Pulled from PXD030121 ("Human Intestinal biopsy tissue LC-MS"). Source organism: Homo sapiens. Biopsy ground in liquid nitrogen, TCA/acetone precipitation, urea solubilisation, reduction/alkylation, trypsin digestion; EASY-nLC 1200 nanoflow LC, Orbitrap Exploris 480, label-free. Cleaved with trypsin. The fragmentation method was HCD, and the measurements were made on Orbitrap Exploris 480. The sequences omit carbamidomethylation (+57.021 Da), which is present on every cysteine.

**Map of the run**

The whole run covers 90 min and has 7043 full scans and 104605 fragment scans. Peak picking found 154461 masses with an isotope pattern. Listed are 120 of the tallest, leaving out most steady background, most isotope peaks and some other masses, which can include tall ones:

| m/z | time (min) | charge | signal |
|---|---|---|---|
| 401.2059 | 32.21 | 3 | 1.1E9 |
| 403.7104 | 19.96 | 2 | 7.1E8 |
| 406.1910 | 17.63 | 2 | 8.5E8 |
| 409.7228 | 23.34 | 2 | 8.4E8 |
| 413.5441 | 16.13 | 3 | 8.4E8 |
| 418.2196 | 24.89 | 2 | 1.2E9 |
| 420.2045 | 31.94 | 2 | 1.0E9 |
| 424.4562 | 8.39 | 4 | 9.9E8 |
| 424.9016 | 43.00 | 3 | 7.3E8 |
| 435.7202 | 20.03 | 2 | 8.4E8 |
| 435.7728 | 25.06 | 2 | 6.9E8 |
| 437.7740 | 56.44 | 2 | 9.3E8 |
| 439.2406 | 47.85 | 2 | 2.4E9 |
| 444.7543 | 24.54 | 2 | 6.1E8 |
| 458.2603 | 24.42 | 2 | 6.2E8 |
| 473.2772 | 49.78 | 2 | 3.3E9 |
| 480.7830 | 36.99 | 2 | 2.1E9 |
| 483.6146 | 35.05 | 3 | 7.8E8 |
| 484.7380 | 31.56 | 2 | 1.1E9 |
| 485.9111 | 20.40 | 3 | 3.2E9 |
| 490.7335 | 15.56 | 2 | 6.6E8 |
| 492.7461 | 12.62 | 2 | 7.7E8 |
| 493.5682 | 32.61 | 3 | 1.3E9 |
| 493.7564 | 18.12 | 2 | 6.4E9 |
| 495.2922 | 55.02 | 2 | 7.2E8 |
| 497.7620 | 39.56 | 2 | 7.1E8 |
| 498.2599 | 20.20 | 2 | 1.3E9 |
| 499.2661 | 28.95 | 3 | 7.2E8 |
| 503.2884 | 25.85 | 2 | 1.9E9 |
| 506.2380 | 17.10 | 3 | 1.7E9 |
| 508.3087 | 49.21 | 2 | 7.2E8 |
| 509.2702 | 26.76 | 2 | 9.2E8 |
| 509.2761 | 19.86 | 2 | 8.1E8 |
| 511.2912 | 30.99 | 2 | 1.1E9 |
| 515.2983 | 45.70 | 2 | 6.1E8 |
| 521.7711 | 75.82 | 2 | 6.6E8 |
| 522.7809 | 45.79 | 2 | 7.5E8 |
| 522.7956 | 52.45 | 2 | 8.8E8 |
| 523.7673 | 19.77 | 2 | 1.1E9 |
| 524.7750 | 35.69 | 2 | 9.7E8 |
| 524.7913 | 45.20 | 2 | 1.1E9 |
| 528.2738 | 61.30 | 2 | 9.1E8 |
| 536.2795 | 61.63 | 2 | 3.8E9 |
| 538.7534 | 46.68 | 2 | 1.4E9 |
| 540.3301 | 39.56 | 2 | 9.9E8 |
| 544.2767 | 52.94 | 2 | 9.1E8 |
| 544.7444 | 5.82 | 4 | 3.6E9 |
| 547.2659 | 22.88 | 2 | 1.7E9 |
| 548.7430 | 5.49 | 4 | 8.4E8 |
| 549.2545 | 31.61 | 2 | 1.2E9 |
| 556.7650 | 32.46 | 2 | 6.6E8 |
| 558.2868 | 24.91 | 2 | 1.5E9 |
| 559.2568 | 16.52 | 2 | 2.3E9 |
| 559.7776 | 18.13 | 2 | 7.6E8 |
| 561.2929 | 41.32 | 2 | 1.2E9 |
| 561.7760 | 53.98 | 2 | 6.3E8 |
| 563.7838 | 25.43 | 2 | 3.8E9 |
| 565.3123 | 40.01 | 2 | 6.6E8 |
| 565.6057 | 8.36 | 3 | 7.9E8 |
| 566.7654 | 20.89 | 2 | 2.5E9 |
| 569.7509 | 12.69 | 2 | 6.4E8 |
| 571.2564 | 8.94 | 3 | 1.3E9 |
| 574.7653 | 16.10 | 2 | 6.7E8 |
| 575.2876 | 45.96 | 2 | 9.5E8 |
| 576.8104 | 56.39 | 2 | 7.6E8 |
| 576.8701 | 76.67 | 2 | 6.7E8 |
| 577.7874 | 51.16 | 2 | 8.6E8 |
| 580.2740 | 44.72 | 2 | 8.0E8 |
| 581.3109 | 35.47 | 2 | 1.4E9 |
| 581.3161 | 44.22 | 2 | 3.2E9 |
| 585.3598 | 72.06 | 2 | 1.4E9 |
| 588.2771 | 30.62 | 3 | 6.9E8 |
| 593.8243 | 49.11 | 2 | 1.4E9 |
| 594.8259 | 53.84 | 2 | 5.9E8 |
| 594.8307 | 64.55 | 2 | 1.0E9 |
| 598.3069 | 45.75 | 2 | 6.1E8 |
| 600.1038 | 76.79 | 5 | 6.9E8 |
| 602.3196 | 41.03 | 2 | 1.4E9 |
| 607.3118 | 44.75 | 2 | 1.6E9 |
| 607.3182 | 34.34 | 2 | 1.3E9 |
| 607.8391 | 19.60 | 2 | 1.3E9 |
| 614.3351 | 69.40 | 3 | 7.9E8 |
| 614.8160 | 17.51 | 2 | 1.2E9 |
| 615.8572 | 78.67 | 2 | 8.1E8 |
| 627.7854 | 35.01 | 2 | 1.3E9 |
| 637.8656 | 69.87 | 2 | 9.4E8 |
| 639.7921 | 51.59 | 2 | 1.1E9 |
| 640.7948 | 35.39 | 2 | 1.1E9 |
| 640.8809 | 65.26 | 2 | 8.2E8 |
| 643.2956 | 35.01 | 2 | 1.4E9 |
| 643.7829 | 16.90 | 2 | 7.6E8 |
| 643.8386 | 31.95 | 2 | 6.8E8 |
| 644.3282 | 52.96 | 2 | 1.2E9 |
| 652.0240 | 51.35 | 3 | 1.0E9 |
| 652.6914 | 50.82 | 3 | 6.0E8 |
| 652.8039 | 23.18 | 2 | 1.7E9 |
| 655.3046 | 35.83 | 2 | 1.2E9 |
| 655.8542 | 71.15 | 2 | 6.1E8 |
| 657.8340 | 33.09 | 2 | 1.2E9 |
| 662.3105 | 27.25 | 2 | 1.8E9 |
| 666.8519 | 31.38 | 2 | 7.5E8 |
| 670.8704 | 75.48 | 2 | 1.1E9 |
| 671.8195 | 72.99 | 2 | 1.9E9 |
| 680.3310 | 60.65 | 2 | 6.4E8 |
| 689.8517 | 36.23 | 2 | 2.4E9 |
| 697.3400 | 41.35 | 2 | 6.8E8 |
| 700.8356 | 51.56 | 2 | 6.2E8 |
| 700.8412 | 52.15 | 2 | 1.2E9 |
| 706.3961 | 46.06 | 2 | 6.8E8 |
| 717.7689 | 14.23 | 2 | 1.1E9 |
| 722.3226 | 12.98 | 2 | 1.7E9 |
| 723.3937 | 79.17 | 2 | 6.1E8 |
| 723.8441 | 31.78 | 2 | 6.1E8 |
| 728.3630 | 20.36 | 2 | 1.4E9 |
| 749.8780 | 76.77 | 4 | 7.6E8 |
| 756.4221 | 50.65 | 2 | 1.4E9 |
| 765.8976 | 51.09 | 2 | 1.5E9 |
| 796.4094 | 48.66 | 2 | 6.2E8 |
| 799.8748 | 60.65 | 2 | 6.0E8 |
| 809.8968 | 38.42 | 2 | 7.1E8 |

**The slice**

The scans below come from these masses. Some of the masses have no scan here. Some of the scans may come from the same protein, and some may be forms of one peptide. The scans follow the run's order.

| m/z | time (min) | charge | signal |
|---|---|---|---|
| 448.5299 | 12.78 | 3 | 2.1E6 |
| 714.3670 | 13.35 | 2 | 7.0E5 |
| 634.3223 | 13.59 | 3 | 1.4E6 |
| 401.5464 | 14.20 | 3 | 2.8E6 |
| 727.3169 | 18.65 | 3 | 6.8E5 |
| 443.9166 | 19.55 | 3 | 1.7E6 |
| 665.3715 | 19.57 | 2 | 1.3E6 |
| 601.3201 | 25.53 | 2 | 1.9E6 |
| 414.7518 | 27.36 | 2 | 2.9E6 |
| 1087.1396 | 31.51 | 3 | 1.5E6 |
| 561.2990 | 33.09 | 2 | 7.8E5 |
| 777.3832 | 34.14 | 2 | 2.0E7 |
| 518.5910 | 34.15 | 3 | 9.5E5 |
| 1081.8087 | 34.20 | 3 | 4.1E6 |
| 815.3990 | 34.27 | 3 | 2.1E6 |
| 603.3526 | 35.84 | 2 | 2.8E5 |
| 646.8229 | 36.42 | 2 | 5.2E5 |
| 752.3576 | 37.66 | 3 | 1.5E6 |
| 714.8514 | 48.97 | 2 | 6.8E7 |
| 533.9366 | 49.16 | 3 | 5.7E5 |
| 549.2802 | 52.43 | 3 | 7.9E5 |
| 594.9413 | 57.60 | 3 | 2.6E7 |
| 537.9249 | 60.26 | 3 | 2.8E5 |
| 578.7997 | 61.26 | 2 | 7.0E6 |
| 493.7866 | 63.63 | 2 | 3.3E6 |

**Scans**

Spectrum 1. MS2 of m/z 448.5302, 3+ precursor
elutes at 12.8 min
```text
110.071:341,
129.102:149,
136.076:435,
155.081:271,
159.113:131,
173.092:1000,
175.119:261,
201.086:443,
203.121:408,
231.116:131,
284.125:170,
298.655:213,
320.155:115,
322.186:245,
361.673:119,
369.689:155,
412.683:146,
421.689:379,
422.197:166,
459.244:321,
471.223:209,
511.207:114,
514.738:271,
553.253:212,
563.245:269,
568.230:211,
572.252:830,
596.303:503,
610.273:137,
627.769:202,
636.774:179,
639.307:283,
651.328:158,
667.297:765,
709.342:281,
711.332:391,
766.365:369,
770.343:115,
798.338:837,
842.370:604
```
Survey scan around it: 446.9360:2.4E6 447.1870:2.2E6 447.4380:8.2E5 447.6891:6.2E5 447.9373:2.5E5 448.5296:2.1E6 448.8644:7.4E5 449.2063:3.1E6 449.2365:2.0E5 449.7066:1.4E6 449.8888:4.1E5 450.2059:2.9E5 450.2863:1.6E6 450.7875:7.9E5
Potential peptides:
1. AEDSVMDHHFR: firm
Ion assignments: immonium H at 110.07, a2 at 173.09, y1 at 175.12, b2 at 201.09, internal VM-CO at 203.12, internal VM at 231.12, y4 2+ at 298.66, y2 at 322.19, y6-H2O 2+ at 412.68, y6 2+ at 421.69, y3 at 459.24, y7 2+ at 471.22, y8 2+ at 514.74, y9-H2O 2+ at 563.25, y9 2+ at 572.25, y4 at 596.30, y10-H2O 2+ at 627.77, y10 2+ at 636.77, y5 at 711.33, y6 at 842.37

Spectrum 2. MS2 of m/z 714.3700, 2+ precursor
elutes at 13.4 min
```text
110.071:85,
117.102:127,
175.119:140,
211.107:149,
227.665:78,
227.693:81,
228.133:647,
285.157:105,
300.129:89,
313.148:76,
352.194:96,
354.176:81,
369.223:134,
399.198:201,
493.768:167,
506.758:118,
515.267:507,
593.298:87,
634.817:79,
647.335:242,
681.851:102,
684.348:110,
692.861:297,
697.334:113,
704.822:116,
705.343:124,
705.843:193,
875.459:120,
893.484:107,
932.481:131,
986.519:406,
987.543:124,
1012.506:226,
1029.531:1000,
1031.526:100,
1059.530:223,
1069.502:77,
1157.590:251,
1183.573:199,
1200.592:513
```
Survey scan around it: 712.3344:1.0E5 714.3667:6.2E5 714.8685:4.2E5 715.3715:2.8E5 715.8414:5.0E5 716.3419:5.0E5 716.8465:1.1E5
Potential peptides:
1. VQGNPGGK[Carbamyl]TLEER: good
Ion assignments: y1 at 175.12, b2-NH3 at 211.11, b2 at 228.13, b3 at 285.16, internal QGN at 300.13, b4 at 399.20, y9-NH3 2+ at 506.76, y9 2+ at 515.27, y5 at 647.34, p-NH3 2+ at 705.84, y7 at 875.46, y8 at 932.48, y9-NH3 at 1012.51, y9 at 1029.53, y11-NH3 at 1183.57, y11 at 1200.59

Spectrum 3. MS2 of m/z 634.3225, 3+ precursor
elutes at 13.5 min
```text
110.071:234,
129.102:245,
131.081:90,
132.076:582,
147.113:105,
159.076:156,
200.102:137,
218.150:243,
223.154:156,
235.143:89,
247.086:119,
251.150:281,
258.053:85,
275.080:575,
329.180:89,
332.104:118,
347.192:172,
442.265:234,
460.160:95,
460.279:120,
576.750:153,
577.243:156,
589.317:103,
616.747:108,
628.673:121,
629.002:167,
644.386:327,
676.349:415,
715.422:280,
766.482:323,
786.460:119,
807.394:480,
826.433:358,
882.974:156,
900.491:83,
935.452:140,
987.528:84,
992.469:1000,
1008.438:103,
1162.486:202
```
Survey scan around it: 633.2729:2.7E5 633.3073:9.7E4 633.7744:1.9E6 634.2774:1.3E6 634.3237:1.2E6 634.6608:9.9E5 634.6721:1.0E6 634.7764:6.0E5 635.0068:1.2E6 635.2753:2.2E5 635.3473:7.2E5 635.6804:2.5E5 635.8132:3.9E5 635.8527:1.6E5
Potential peptides:
1. SAAQAAAQTNSNAAGK[Carbamyl]QLR: speculative
Ion assignments: a2 at 131.08, b2 at 159.08, y5 at 644.39, y6 at 715.42, y7 at 786.46, b17 2+ at 807.39, y8 at 900.49, y9 at 987.53

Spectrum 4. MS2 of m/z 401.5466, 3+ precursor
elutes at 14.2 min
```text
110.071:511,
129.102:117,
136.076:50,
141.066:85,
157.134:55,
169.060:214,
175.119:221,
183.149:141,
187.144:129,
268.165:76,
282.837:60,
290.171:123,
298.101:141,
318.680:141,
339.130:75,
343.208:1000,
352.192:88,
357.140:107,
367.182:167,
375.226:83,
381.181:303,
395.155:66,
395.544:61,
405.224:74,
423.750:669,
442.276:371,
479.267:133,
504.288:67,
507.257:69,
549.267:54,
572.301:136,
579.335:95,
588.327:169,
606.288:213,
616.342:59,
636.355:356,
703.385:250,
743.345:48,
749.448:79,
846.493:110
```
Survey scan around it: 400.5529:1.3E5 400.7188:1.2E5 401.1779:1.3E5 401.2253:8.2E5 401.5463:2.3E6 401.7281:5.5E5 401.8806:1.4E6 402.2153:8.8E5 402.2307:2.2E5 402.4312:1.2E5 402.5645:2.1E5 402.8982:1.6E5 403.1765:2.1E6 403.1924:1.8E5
Potential peptides:
1. STGE[Dehydrated]PLGHVPAR: fair
2. ST[Dehydrated]GEPLGHVPAR: speculative
3. S[Dehydrated]TGEPLGHVPAR: speculative
Ion assignments (top candidate): immonium H at 110.07, internal GE[Dehydrated]-CO at 141.07, internal GE[Dehydrated] at 169.06, y1 at 175.12, internal PLG at 268.17, y5 2+ at 290.17, y6 2+ at 318.68, b4-H2O at 339.13, y3 at 343.21, b4 at 357.14, y7 2+ at 375.23, b8 2+ at 381.18, p-H2O 3+ at 395.54, internal PLGH at 405.22, y8 2+ at 423.75, y4 at 442.28, y9 2+ at 479.27, b6-H2O at 549.27, y5 at 579.34, b7-H2O at 606.29, y6 at 636.36, b8-H2O at 743.35, y8 at 846.49

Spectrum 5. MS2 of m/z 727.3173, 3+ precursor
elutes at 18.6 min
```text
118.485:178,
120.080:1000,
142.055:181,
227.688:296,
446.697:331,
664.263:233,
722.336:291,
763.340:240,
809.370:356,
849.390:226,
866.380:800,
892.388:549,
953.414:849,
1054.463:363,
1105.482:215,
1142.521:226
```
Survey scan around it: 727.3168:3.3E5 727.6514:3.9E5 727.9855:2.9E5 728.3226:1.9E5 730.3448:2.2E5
Potential peptides:
1. [Carbamyl]-TKSCSGVEFSTSGSSNTDTGK: speculative
2. TK[Carbamyl]SCSGVEFSTSGSSNTDTGK: speculative
Ion assignments (top candidate): immonium F at 120.08, b8 2+ at 446.70, b6 at 664.26, y7 at 722.34, b7 at 763.34, y8 at 809.37, y9 at 866.38, b8 at 892.39, y10 at 953.41, y11 at 1054.46

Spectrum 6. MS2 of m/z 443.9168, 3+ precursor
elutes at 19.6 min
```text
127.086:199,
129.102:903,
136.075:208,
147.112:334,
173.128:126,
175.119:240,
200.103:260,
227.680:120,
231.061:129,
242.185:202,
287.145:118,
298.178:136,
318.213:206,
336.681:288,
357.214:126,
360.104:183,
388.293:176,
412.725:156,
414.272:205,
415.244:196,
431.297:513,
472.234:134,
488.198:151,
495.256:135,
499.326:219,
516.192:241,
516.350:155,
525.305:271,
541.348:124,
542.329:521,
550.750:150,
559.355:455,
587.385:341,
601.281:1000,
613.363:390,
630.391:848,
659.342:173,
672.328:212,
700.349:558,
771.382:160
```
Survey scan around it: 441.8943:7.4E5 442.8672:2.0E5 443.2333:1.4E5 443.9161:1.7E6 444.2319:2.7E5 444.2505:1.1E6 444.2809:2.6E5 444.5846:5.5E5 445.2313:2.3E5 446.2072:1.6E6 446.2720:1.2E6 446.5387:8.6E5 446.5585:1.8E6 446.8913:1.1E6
Potential peptides:
1. LKDDEVAQLK[Carbamyl]K: good
Ion assignments: y1-H2O at 129.10, y1 at 147.11, internal AQ at 200.10, internal DD at 231.06, b2 at 242.19, y2 at 318.21, b3 at 357.21, internal DDE at 360.10, y3-NH3 at 414.27, y3 at 431.30, b4 at 472.23, internal KDDE at 488.20, y4-H2O at 541.35, y4-NH3 at 542.33, y4 at 559.36, b5 at 601.28, y5-NH3 at 613.36, y5 at 630.39, b6 at 700.35, b7 at 771.38

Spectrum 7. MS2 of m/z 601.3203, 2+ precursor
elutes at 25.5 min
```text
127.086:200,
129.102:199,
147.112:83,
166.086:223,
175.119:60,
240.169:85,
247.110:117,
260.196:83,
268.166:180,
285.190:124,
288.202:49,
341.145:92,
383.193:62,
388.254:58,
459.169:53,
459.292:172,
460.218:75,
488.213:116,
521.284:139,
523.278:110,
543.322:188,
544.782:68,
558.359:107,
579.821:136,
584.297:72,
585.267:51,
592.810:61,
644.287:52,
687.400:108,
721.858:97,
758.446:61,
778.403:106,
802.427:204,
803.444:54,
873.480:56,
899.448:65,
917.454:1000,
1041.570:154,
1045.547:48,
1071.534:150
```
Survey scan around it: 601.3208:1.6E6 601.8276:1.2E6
Potential peptides:
1. LK[Carbamyl]DDEVAQLK: fair
2. [Carbamyl]-LKDDEVAQLK: speculative
Ion assignments (top candidate): y1-H2O at 129.10, y1 at 147.11, y2 at 260.20, b2-NH3 at 268.17, b2 at 285.19, b3-NH3 at 383.19, y3 at 388.25, internal DDEV at 459.17, y4 at 459.29, y9 2+ at 544.78, y5 at 558.36, p-NH3 2+ at 592.81, b5 at 644.29, y6 at 687.40, y7 at 802.43, y8-H2O at 899.45, y8 at 917.45, y9-NH3 at 1071.53

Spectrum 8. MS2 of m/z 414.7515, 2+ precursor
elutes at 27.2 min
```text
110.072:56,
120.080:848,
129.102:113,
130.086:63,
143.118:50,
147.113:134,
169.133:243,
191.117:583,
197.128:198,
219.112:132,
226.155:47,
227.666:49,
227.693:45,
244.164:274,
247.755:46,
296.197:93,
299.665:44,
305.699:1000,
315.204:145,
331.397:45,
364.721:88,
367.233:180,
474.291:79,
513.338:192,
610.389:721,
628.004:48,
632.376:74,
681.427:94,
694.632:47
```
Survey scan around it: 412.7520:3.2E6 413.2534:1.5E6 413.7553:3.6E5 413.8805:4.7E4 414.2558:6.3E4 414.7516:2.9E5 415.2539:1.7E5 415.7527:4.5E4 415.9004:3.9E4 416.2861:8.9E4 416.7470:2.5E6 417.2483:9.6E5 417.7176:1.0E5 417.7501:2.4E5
Potential peptides:
1. FAPVVAPK: firm
Ion assignments: immonium F at 120.08, y1-H2O at 129.10, y1-NH3 at 130.09, y1 at 147.11, internal PV-CO at 169.13, a2 at 191.12, internal PV at 197.13, b2 at 219.11, y2-H2O at 226.16, y2 at 244.16, internal PVV at 296.20, y6 2+ at 305.70, y3 at 315.20, internal APVV at 367.23, y5 at 513.34, y6 at 610.39, y7 at 681.43

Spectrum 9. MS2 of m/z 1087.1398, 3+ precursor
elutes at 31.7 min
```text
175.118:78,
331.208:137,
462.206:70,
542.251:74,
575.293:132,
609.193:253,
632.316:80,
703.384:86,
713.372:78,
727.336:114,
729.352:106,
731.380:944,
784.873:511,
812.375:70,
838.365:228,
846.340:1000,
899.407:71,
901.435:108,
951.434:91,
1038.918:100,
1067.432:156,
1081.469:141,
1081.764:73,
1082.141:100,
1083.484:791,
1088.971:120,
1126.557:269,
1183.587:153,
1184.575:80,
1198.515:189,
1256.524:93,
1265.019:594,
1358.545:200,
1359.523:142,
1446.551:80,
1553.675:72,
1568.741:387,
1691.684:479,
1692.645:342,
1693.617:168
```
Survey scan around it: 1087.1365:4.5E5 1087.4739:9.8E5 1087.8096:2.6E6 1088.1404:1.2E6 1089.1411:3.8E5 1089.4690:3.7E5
Potential peptides:
1. GPP[Oxidation]GHLGVP[Oxidation]GPQGP[Oxidation]SGQP[Oxidation]GYCDPSSCSAYGVR: speculative
Ion assignments: y1 at 175.12, y3 at 331.21, b5 at 462.21, y10 2+ at 542.25, b6 at 575.29, internal P[Oxidation]GYCD at 609.19, b7 at 632.32, a8 at 703.38, b8-H2O at 713.37, b8 at 731.38, b17 2+ at 784.87, y7 at 812.38, y15 2+ at 846.34, y8 at 899.41, b10 at 901.44, b20 2+ at 951.43, y19 2+ at 1038.92, y20 2+ at 1067.43, p-NH3 3+ at 1081.47, y10 at 1083.48, b22 2+ at 1088.97, b12 at 1126.56, b13 at 1183.59, y11 at 1198.52, y24-NH3 2+ at 1256.52, y24 2+ at 1265.02, y12 at 1358.55, b17 at 1568.74, y15 at 1691.68

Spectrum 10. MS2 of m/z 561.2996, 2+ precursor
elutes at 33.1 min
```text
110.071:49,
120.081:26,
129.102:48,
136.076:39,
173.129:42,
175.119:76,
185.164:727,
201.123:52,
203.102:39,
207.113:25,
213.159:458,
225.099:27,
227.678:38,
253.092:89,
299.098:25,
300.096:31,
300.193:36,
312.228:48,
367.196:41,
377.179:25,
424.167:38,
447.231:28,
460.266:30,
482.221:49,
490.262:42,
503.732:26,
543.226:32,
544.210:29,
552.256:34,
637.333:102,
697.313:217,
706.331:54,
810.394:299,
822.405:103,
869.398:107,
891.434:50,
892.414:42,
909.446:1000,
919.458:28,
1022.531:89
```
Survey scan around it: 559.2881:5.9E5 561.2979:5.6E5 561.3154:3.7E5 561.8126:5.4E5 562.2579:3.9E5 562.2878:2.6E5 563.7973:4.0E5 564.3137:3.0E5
Potential peptides:
1. VISGQFLSDR: firm
Ion assignments: immonium F at 120.08, internal IS-CO at 173.13, y1 at 175.12, a2 at 185.16, internal IS at 201.12, b2 at 213.16, b3 at 300.19, y3 at 377.18, y4 at 490.26, y5 at 637.33, y8-H2O at 891.43, y8-NH3 at 892.41, y8 at 909.45, y9 at 1022.53

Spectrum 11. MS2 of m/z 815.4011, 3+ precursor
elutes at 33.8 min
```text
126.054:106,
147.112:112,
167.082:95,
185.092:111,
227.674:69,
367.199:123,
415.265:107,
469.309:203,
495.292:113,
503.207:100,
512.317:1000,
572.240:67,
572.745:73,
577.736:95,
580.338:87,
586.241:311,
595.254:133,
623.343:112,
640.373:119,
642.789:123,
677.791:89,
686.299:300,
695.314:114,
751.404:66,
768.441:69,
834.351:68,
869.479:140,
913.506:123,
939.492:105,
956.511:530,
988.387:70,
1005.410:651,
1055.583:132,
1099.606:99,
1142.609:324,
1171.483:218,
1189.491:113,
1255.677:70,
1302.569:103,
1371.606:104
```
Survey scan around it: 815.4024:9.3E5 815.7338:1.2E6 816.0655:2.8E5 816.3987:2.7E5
Potential peptides:
1. METTHSFGNPSISVSTQQPPK[Carbamyl]K: good
Ion assignments: y1 at 147.11, internal PS-H2O at 167.08, internal PS at 185.09, y3 at 415.27, y4-NH3 at 495.29, b9 2+ at 503.21, y4 at 512.32, b11-H2O 2+ at 586.24, b11 2+ at 595.25, y5-NH3 at 623.34, y5 at 640.37, b12-H2O 2+ at 642.79, b13-H2O 2+ at 686.30, b13 2+ at 695.31, y6-NH3 at 751.40, y6 at 768.44, b7 at 834.35, y7 at 869.48, y8-NH3 at 939.49, y8 at 956.51, b9-NH3 at 988.39, b9 at 1005.41, y9 at 1055.58, y10 at 1142.61, b11-H2O at 1171.48, b11 at 1189.49, y11 at 1255.68, b12 at 1302.57, b13-H2O at 1371.61

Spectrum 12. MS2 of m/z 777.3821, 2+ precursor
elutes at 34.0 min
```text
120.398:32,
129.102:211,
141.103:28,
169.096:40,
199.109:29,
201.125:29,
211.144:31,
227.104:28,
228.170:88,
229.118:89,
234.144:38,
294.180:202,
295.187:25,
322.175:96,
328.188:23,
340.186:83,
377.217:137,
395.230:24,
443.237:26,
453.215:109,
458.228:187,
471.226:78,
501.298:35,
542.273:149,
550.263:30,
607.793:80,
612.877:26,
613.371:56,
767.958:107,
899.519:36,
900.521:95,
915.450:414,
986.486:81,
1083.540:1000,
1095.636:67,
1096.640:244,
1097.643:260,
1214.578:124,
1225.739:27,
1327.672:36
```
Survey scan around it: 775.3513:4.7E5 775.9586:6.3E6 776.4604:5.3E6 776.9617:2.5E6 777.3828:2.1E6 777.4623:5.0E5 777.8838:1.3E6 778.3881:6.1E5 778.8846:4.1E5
Potential peptides:
1. EPIMPAPGQEETVR: good
Ion assignments: internal PA-CO at 141.10, internal PA at 169.10, a2 at 199.11, internal TV at 201.13, internal PI at 211.14, b2 at 227.10, b3-H2O at 322.18, b3 at 340.19, b4-H2O at 453.22, y8 2+ at 458.23, b4 at 471.23, y10 2+ at 542.27, b5-H2O at 550.26, y11 2+ at 607.79, y8 at 915.45, y9 at 986.49, y10 at 1083.54, y11 at 1214.58, y12 at 1327.67
Further peaks fit a co-eluting peptide: EVVKPVPITSPAVSK (2+), giving b2 at 229.12, y2 at 234.14, b3 at 328.19, y5 at 501.30, y9 at 899.52, y11 at 1095.64

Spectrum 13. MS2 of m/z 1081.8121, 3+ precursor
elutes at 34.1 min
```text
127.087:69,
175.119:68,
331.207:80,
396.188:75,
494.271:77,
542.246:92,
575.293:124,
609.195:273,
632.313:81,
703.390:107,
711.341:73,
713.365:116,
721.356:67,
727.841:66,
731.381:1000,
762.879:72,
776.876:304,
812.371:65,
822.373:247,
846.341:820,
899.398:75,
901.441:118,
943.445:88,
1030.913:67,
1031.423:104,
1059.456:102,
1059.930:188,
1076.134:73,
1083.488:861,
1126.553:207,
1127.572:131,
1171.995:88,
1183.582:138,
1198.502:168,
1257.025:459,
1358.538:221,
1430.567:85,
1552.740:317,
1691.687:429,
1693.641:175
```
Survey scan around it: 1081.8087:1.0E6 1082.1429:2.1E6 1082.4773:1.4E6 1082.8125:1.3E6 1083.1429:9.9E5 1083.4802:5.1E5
Potential peptides:
1. GPP[Oxidation]GHLGVP[Oxidation]GPQGPSGQP[Oxidation]GYCDPSSCSAYGVR: speculative
Ion assignments: a2 at 127.09, y1 at 175.12, y3 at 331.21, internal P[Oxidation]GPQ at 396.19, y4 at 494.27, y10 2+ at 542.25, b6 at 575.29, internal P[Oxidation]GYCD at 609.20, b7 at 632.31, a8 at 703.39, b8-H2O at 713.37, b8 at 731.38, b17 2+ at 776.88, y7 at 812.37, y15 2+ at 846.34, y8 at 899.40, b10 at 901.44, b20 2+ at 943.45, y19 2+ at 1030.91, y19 2+ isotope at 1031.42, p-NH3 3+ at 1076.13, y10 at 1083.49, b12 at 1126.55, y22 2+ at 1172.00, b13 at 1183.58, y11 at 1198.50, y24 2+ at 1257.03, y12 at 1358.54, b17 at 1552.74, y15 at 1691.69

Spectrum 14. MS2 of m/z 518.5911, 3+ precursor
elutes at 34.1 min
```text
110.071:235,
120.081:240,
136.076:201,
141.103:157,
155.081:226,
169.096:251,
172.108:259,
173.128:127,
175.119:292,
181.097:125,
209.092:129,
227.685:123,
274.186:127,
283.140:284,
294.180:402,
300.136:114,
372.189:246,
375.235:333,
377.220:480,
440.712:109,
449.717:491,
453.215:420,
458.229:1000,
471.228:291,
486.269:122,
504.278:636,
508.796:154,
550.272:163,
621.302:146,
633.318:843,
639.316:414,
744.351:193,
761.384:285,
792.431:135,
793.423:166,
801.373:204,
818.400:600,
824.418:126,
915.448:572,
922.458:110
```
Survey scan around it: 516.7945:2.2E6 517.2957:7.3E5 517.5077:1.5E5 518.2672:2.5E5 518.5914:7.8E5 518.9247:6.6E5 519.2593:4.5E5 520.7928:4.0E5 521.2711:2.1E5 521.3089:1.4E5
Same neutral mass as scan 12, in a different charge state and at about the same time. Shared peaks include scan 12's b4, y8 and y8 2+.
Potential peptides:
1. EPIMPAPGQEETVR: firm
Ion assignments: internal PA-CO at 141.10, internal PG at 155.08, internal PA at 169.10, y1 at 175.12, b2-H2O at 209.09, y2 at 274.19, internal PGQ at 283.14, internal MPA at 300.14, y6-H2O 2+ at 372.19, y3 at 375.24, y8-NH3 2+ at 449.72, b4-H2O at 453.22, y8 2+ at 458.23, b4 at 471.23, y4-H2O at 486.27, y4 at 504.28, b5-H2O at 550.27, b6-H2O at 621.30, y5 at 633.32, b6 at 639.32, y6-NH3 at 744.35, y6 at 761.38, y7-NH3 at 801.37, y7 at 818.40, y8 at 915.45

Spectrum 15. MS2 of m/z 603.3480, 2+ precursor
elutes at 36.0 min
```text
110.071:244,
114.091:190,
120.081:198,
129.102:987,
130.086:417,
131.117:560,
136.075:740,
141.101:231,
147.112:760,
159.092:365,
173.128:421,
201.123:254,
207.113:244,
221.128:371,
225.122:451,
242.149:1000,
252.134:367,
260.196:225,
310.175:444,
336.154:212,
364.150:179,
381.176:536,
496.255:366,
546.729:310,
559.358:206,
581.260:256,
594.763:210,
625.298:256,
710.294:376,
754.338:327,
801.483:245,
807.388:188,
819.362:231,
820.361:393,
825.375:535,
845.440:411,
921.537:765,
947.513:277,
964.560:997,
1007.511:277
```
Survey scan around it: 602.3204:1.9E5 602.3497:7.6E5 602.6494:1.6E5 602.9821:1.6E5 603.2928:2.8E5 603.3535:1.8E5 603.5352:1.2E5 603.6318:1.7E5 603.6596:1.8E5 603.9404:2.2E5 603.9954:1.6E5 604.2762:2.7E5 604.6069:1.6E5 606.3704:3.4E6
Potential peptides:
1. IQYEIK[Carbamyl]QIK: good
Ion assignments: y1-H2O at 129.10, y1-NH3 at 130.09, immonium Y at 136.08, y1 at 147.11, b2-NH3 at 225.12, b2 at 242.15, y2 at 260.20, y4 at 559.36, y6 at 801.48, y7-NH3 at 947.51

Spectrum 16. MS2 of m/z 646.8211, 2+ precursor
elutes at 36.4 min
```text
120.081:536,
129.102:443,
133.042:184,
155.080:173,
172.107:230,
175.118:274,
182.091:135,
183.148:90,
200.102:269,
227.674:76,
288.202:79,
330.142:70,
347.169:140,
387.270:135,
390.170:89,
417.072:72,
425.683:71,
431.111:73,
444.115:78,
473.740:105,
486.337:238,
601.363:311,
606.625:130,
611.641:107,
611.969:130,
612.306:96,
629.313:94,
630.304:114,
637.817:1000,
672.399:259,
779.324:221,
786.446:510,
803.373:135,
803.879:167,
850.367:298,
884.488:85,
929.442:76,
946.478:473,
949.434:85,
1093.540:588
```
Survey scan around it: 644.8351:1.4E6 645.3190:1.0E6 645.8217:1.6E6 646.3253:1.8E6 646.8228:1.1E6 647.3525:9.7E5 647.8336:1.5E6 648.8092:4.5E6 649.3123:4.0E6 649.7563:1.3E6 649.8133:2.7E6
Potential peptides:
1. QAFCNADVVIR: firm
Ion assignments: immonium F at 120.08, immonium C(cam) at 133.04, a2 at 172.11, y1 at 175.12, b2-H2O at 182.09, b2 at 200.10, y2 at 288.20, b3-NH3 at 330.14, b3 at 347.17, y3 at 387.27, y8 2+ at 473.74, y4 at 486.34, y5 at 601.36, p-H2O 2+ at 637.82, y6 at 672.40, y7 at 786.45, y8-NH3 at 929.44, y8 at 946.48, y9 at 1093.54

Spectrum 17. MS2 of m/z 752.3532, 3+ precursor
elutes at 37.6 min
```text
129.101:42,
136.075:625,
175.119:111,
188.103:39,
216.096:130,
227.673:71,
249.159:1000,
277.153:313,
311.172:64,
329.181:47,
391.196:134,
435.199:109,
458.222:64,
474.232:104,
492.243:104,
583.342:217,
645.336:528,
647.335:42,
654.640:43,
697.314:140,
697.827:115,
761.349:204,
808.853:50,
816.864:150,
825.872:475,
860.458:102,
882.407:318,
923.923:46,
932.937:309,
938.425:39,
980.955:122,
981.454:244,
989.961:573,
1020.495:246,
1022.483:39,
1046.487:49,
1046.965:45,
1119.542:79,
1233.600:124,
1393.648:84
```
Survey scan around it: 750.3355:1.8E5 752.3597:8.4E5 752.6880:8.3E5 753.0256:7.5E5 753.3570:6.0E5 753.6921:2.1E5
Potential peptides:
1. YINTLEQCNVCSKPIMER: firm
Ion assignments: immonium Y at 136.08, y1 at 175.12, internal NT-CO at 188.10, internal NT at 216.10, a2 at 249.16, b2 at 277.15, internal INT-H2O at 311.17, internal INT at 329.18, b3 at 391.20, y3 at 435.20, internal NTLE at 458.22, b4-H2O at 474.23, b4 at 492.24, y5 at 645.34, y11 2+ at 697.31, y12 2+ at 761.35, y13-H2O 2+ at 816.86, y13 2+ at 825.87, y7 at 860.46, y14 2+ at 882.41, y15-H2O 2+ at 923.92, y15 2+ at 932.94, y16-H2O 2+ at 980.96, y16-NH3 2+ at 981.45, y16 2+ at 989.96, y8 at 1020.50, y17 2+ at 1046.49, y9 at 1119.54, y10 at 1233.60, y11 at 1393.65

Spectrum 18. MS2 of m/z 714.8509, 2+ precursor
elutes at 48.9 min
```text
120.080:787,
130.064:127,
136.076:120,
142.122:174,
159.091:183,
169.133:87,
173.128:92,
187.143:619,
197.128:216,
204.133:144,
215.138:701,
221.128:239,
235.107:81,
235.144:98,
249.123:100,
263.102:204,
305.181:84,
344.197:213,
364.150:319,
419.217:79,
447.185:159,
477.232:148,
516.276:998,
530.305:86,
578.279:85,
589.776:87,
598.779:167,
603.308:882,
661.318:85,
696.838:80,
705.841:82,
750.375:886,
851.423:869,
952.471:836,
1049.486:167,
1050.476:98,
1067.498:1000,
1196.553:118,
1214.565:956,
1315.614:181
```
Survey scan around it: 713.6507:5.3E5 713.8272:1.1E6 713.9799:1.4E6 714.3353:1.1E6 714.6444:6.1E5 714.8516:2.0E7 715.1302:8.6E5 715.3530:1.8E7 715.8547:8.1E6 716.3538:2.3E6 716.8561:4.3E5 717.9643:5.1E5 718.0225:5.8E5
Potential peptides:
1. LTFDTTFSPNTGK: firm
Ion assignments: immonium F at 120.08, a2 at 187.14, b2-H2O at 197.13, y2 at 204.13, b2 at 215.14, internal TF-CO at 221.13, internal FS at 235.11, internal TF at 249.12, internal FD at 263.10, y3 at 305.18, b3-H2O at 344.20, internal TFD at 364.15, b4 at 477.23, y5 at 516.28, b5 at 578.28, y11-H2O 2+ at 598.78, y6 at 603.31, b6-H2O at 661.32, p-H2O 2+ at 705.84, y7 at 750.38, y8 at 851.42, y9 at 952.47, y10-H2O at 1049.49, y10-NH3 at 1050.48, y10 at 1067.50, y11-H2O at 1196.55, y11 at 1214.57, y12 at 1315.61

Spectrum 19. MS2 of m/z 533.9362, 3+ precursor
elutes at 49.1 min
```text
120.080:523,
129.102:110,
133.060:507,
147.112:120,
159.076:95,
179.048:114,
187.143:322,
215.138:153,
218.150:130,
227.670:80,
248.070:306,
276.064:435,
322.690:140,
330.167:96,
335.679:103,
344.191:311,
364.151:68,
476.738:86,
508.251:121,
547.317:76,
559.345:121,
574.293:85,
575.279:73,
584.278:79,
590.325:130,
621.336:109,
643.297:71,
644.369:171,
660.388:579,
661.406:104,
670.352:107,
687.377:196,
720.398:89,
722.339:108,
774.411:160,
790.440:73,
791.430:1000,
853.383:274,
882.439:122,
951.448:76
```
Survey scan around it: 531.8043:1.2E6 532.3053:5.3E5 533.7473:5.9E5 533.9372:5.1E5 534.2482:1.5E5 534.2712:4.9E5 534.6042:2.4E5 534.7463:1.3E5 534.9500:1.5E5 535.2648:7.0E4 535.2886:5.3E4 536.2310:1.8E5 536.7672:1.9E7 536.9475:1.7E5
Potential peptides:
1. LTFDTTFSPNTGK[Carbamyl]K: speculative
Ion assignments: immonium F at 120.08, y1-H2O at 129.10, y1 at 147.11, a2 at 187.14, b2 at 215.14, y6-NH3 2+ at 335.68, y6 2+ at 344.19, internal TFD at 364.15, y5 at 590.33, y6-NH3 at 670.35, y6 at 687.38, y7 at 774.41

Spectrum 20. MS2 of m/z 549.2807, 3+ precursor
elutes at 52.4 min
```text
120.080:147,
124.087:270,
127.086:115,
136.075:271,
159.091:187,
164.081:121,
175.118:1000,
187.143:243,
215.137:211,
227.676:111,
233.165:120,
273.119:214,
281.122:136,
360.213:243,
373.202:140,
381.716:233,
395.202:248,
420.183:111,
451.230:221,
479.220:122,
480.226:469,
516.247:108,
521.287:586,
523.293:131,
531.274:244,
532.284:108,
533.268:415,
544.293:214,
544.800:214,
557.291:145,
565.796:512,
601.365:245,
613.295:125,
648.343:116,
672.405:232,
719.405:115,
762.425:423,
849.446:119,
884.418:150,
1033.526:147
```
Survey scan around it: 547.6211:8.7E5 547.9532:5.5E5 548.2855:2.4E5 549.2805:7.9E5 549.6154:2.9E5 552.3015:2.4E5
Potential peptides:
1. ITWDPPSSPVK[Carbamyl]GYR: fair
Ion assignments: immonium Y at 136.08, immonium W at 159.09, y1 at 175.12, a2 at 187.14, b2 at 215.14, y6-NH3 2+ at 373.20, y6 2+ at 381.72, y3 at 395.20, b4 at 516.25, y10-NH3 2+ at 557.29, y10 2+ at 565.80, b5 at 613.30, y5-NH3 at 648.34, y6 at 762.43, y7 at 849.45, b8 at 884.42, y9 at 1033.53

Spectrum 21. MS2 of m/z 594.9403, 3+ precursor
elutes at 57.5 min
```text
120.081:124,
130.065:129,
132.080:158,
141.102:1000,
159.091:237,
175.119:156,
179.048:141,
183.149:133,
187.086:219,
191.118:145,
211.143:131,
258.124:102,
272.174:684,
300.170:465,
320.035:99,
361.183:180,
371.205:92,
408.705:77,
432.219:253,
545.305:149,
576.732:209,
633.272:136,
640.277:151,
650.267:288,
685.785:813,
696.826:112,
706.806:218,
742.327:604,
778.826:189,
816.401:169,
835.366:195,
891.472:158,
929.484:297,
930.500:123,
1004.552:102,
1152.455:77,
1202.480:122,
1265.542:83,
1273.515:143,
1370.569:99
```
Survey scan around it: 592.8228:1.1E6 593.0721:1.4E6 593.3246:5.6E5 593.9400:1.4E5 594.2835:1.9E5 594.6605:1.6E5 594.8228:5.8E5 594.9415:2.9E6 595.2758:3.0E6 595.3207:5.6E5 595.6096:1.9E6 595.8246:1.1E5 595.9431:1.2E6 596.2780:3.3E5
Potential peptides: unassigned

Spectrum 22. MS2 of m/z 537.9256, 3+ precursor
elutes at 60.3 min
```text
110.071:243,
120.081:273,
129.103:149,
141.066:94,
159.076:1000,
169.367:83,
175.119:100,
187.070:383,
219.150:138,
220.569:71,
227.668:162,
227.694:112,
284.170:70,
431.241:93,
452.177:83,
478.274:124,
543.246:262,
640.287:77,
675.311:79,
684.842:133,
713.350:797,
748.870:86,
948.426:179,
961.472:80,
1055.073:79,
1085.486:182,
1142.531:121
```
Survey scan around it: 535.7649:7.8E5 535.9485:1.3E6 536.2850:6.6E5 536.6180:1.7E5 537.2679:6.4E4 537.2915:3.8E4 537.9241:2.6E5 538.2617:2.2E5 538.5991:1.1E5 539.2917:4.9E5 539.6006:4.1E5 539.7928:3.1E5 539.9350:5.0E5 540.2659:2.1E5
Potential peptides:
1. DAGGLIHCIEDFHK: firm
Ion assignments: immonium H at 110.07, immonium F at 120.08, y1-H2O at 129.10, a2 at 159.08, b2 at 187.07, y2 at 284.17, y3 at 431.24, y8 2+ at 543.25, y5 at 675.31, y11 2+ at 684.84, y12 2+ at 713.35, y13 2+ at 748.87, y7 at 948.43, y8 at 1085.49

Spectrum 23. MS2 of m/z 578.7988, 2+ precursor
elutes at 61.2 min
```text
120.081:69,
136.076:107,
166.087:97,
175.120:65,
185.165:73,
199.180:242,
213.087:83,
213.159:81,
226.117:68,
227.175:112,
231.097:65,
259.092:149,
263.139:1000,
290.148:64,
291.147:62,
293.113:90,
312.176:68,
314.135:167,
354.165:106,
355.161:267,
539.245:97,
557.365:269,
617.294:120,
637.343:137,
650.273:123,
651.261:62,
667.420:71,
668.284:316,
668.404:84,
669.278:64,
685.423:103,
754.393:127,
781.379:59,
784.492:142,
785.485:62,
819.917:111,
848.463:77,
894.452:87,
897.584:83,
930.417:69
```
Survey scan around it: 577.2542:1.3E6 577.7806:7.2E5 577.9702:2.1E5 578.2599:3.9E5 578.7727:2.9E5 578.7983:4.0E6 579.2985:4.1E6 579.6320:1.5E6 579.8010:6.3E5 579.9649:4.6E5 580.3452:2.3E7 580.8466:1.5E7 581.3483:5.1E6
Potential peptides:
1. ILPDTPQEPF: fair
Ion assignments: immonium F at 120.08, y1 at 166.09, a2 at 199.18, b2 at 227.18, y2 at 263.14, internal PDT at 314.14, internal PQE at 355.16, internal PDTPQ at 539.25, y5 at 617.29, internal PDTPQE at 668.28, b8 at 894.45, y8 at 930.42

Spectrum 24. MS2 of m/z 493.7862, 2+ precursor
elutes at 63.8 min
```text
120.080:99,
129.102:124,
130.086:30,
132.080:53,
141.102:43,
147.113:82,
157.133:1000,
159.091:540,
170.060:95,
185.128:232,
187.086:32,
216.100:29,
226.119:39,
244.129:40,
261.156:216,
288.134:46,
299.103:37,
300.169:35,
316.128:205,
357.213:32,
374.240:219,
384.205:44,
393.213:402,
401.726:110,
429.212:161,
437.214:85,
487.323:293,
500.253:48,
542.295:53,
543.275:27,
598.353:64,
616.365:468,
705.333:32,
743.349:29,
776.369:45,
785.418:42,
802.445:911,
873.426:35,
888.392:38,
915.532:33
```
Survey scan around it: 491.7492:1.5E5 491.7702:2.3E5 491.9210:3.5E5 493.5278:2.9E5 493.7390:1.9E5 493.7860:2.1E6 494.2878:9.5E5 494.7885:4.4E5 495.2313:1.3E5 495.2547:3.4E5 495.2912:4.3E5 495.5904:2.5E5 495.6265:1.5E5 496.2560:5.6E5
Potential peptides:
1. ALWEILNK: firm
Ion assignments: y1-H2O at 129.10, y1-NH3 at 130.09, y1 at 147.11, a2 at 157.13, immonium W at 159.09, b2 at 185.13, y2-NH3 at 244.13, y2 at 261.16, internal WE-CO at 288.13, y5-NH3 2+ at 300.17, internal WE at 316.13, y3-NH3 at 357.21, y3 at 374.24, y6-NH3 2+ at 393.21, y6 2+ at 401.73, internal LWE at 429.21, y4 at 487.32, b4 at 500.25, internal LWEI at 542.30, y5-H2O at 598.35, y5 at 616.37, y6-NH3 at 785.42, y6 at 802.45, y7 at 915.53

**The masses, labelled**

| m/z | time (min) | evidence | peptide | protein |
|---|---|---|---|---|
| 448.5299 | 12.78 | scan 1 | AEDSVMDHHFR | SERBP1 |
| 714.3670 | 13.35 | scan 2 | VQGNPGGK[Carbamyl]TLEER | LPP |
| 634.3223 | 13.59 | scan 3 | SAAQAAAQTNSNAAGK[Carbamyl]QLR (only a guess) | SERBP1, if the peptide is right |
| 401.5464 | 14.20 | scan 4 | STGE[Dehydrated]PLGHVPAR (site uncertain) | LPP |
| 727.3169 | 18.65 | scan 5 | [Carbamyl]-TKSCSGVEFSTSGSSNTDTGK (only a guess) | VDAC2, if the peptide is right |
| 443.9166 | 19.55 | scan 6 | LKDDEVAQLK[Carbamyl]K | LDHB |
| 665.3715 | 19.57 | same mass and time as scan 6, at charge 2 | LKDDEVAQLK[Carbamyl]K | LDHB |
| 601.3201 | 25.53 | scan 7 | LK[Carbamyl]DDEVAQLK (site uncertain) | LDHB |
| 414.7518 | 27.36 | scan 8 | FAPVVAPK | LPP |
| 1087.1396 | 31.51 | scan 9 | GPP[Oxidation]GHLGVP[Oxidation]GPQGP[Oxidation]SGQP[Oxidation]GYCDPSSCSAYGVR (only a guess) | COL14A1, if the peptide is right |
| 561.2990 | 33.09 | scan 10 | VISGQFLSDR | PLCB3 |
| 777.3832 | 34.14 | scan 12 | EPIMPAPGQEETVR | LPP |
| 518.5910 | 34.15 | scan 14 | EPIMPAPGQEETVR | LPP |
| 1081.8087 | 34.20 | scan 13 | GPP[Oxidation]GHLGVP[Oxidation]GPQGPSGQP[Oxidation]GYCDPSSCSAYGVR (only a guess) | COL14A1, if the peptide is right |
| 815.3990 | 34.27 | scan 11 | METTHSFGNPSISVSTQQPPK[Carbamyl]K | LPP |
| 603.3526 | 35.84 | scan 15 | IQYEIK[Carbamyl]QIK | TIMP2 |
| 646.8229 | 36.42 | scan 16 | QAFCNADVVIR | TIMP2 |
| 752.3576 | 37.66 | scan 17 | YINTLEQCNVCSKPIMER | LPP |
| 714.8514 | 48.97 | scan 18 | LTFDTTFSPNTGK | VDAC2 |
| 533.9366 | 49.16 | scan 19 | LTFDTTFSPNTGK[Carbamyl]K (only a guess) | VDAC2, if the peptide is right |
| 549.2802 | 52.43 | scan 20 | ITWDPPSSPVK[Carbamyl]GYR (uncertain) | COL14A1, if the peptide is right |
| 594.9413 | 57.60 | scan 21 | not assigned | - |
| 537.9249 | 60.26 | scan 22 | DAGGLIHCIEDFHK | LPP |
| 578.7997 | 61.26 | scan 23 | ILPDTPQEPF (uncertain) | COL14A1, if the peptide is right |
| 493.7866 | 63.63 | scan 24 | ALWEILNK | COL14A1 |

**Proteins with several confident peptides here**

- Scans 2, 4, 8, 11, 12, 14, 17 and 22: 7 peptides of Lipoma-preferred partner (LPP, Q93052). These scans cover residues 11-52, 101-113, 469-486, 517-530 and 541-554 of its 612 residues.
- Scans 6 and 7: 2 peptides of L-lactate dehydrogenase B chain (LDHB, P07195). These scans cover residues 309-319 of its 334 residues.
- Scans 15 and 16: 2 peptides of Metalloproteinase inhibitor 2 (TIMP2, P16035). These scans cover residues 36-46 and 69-77 of its 220 residues.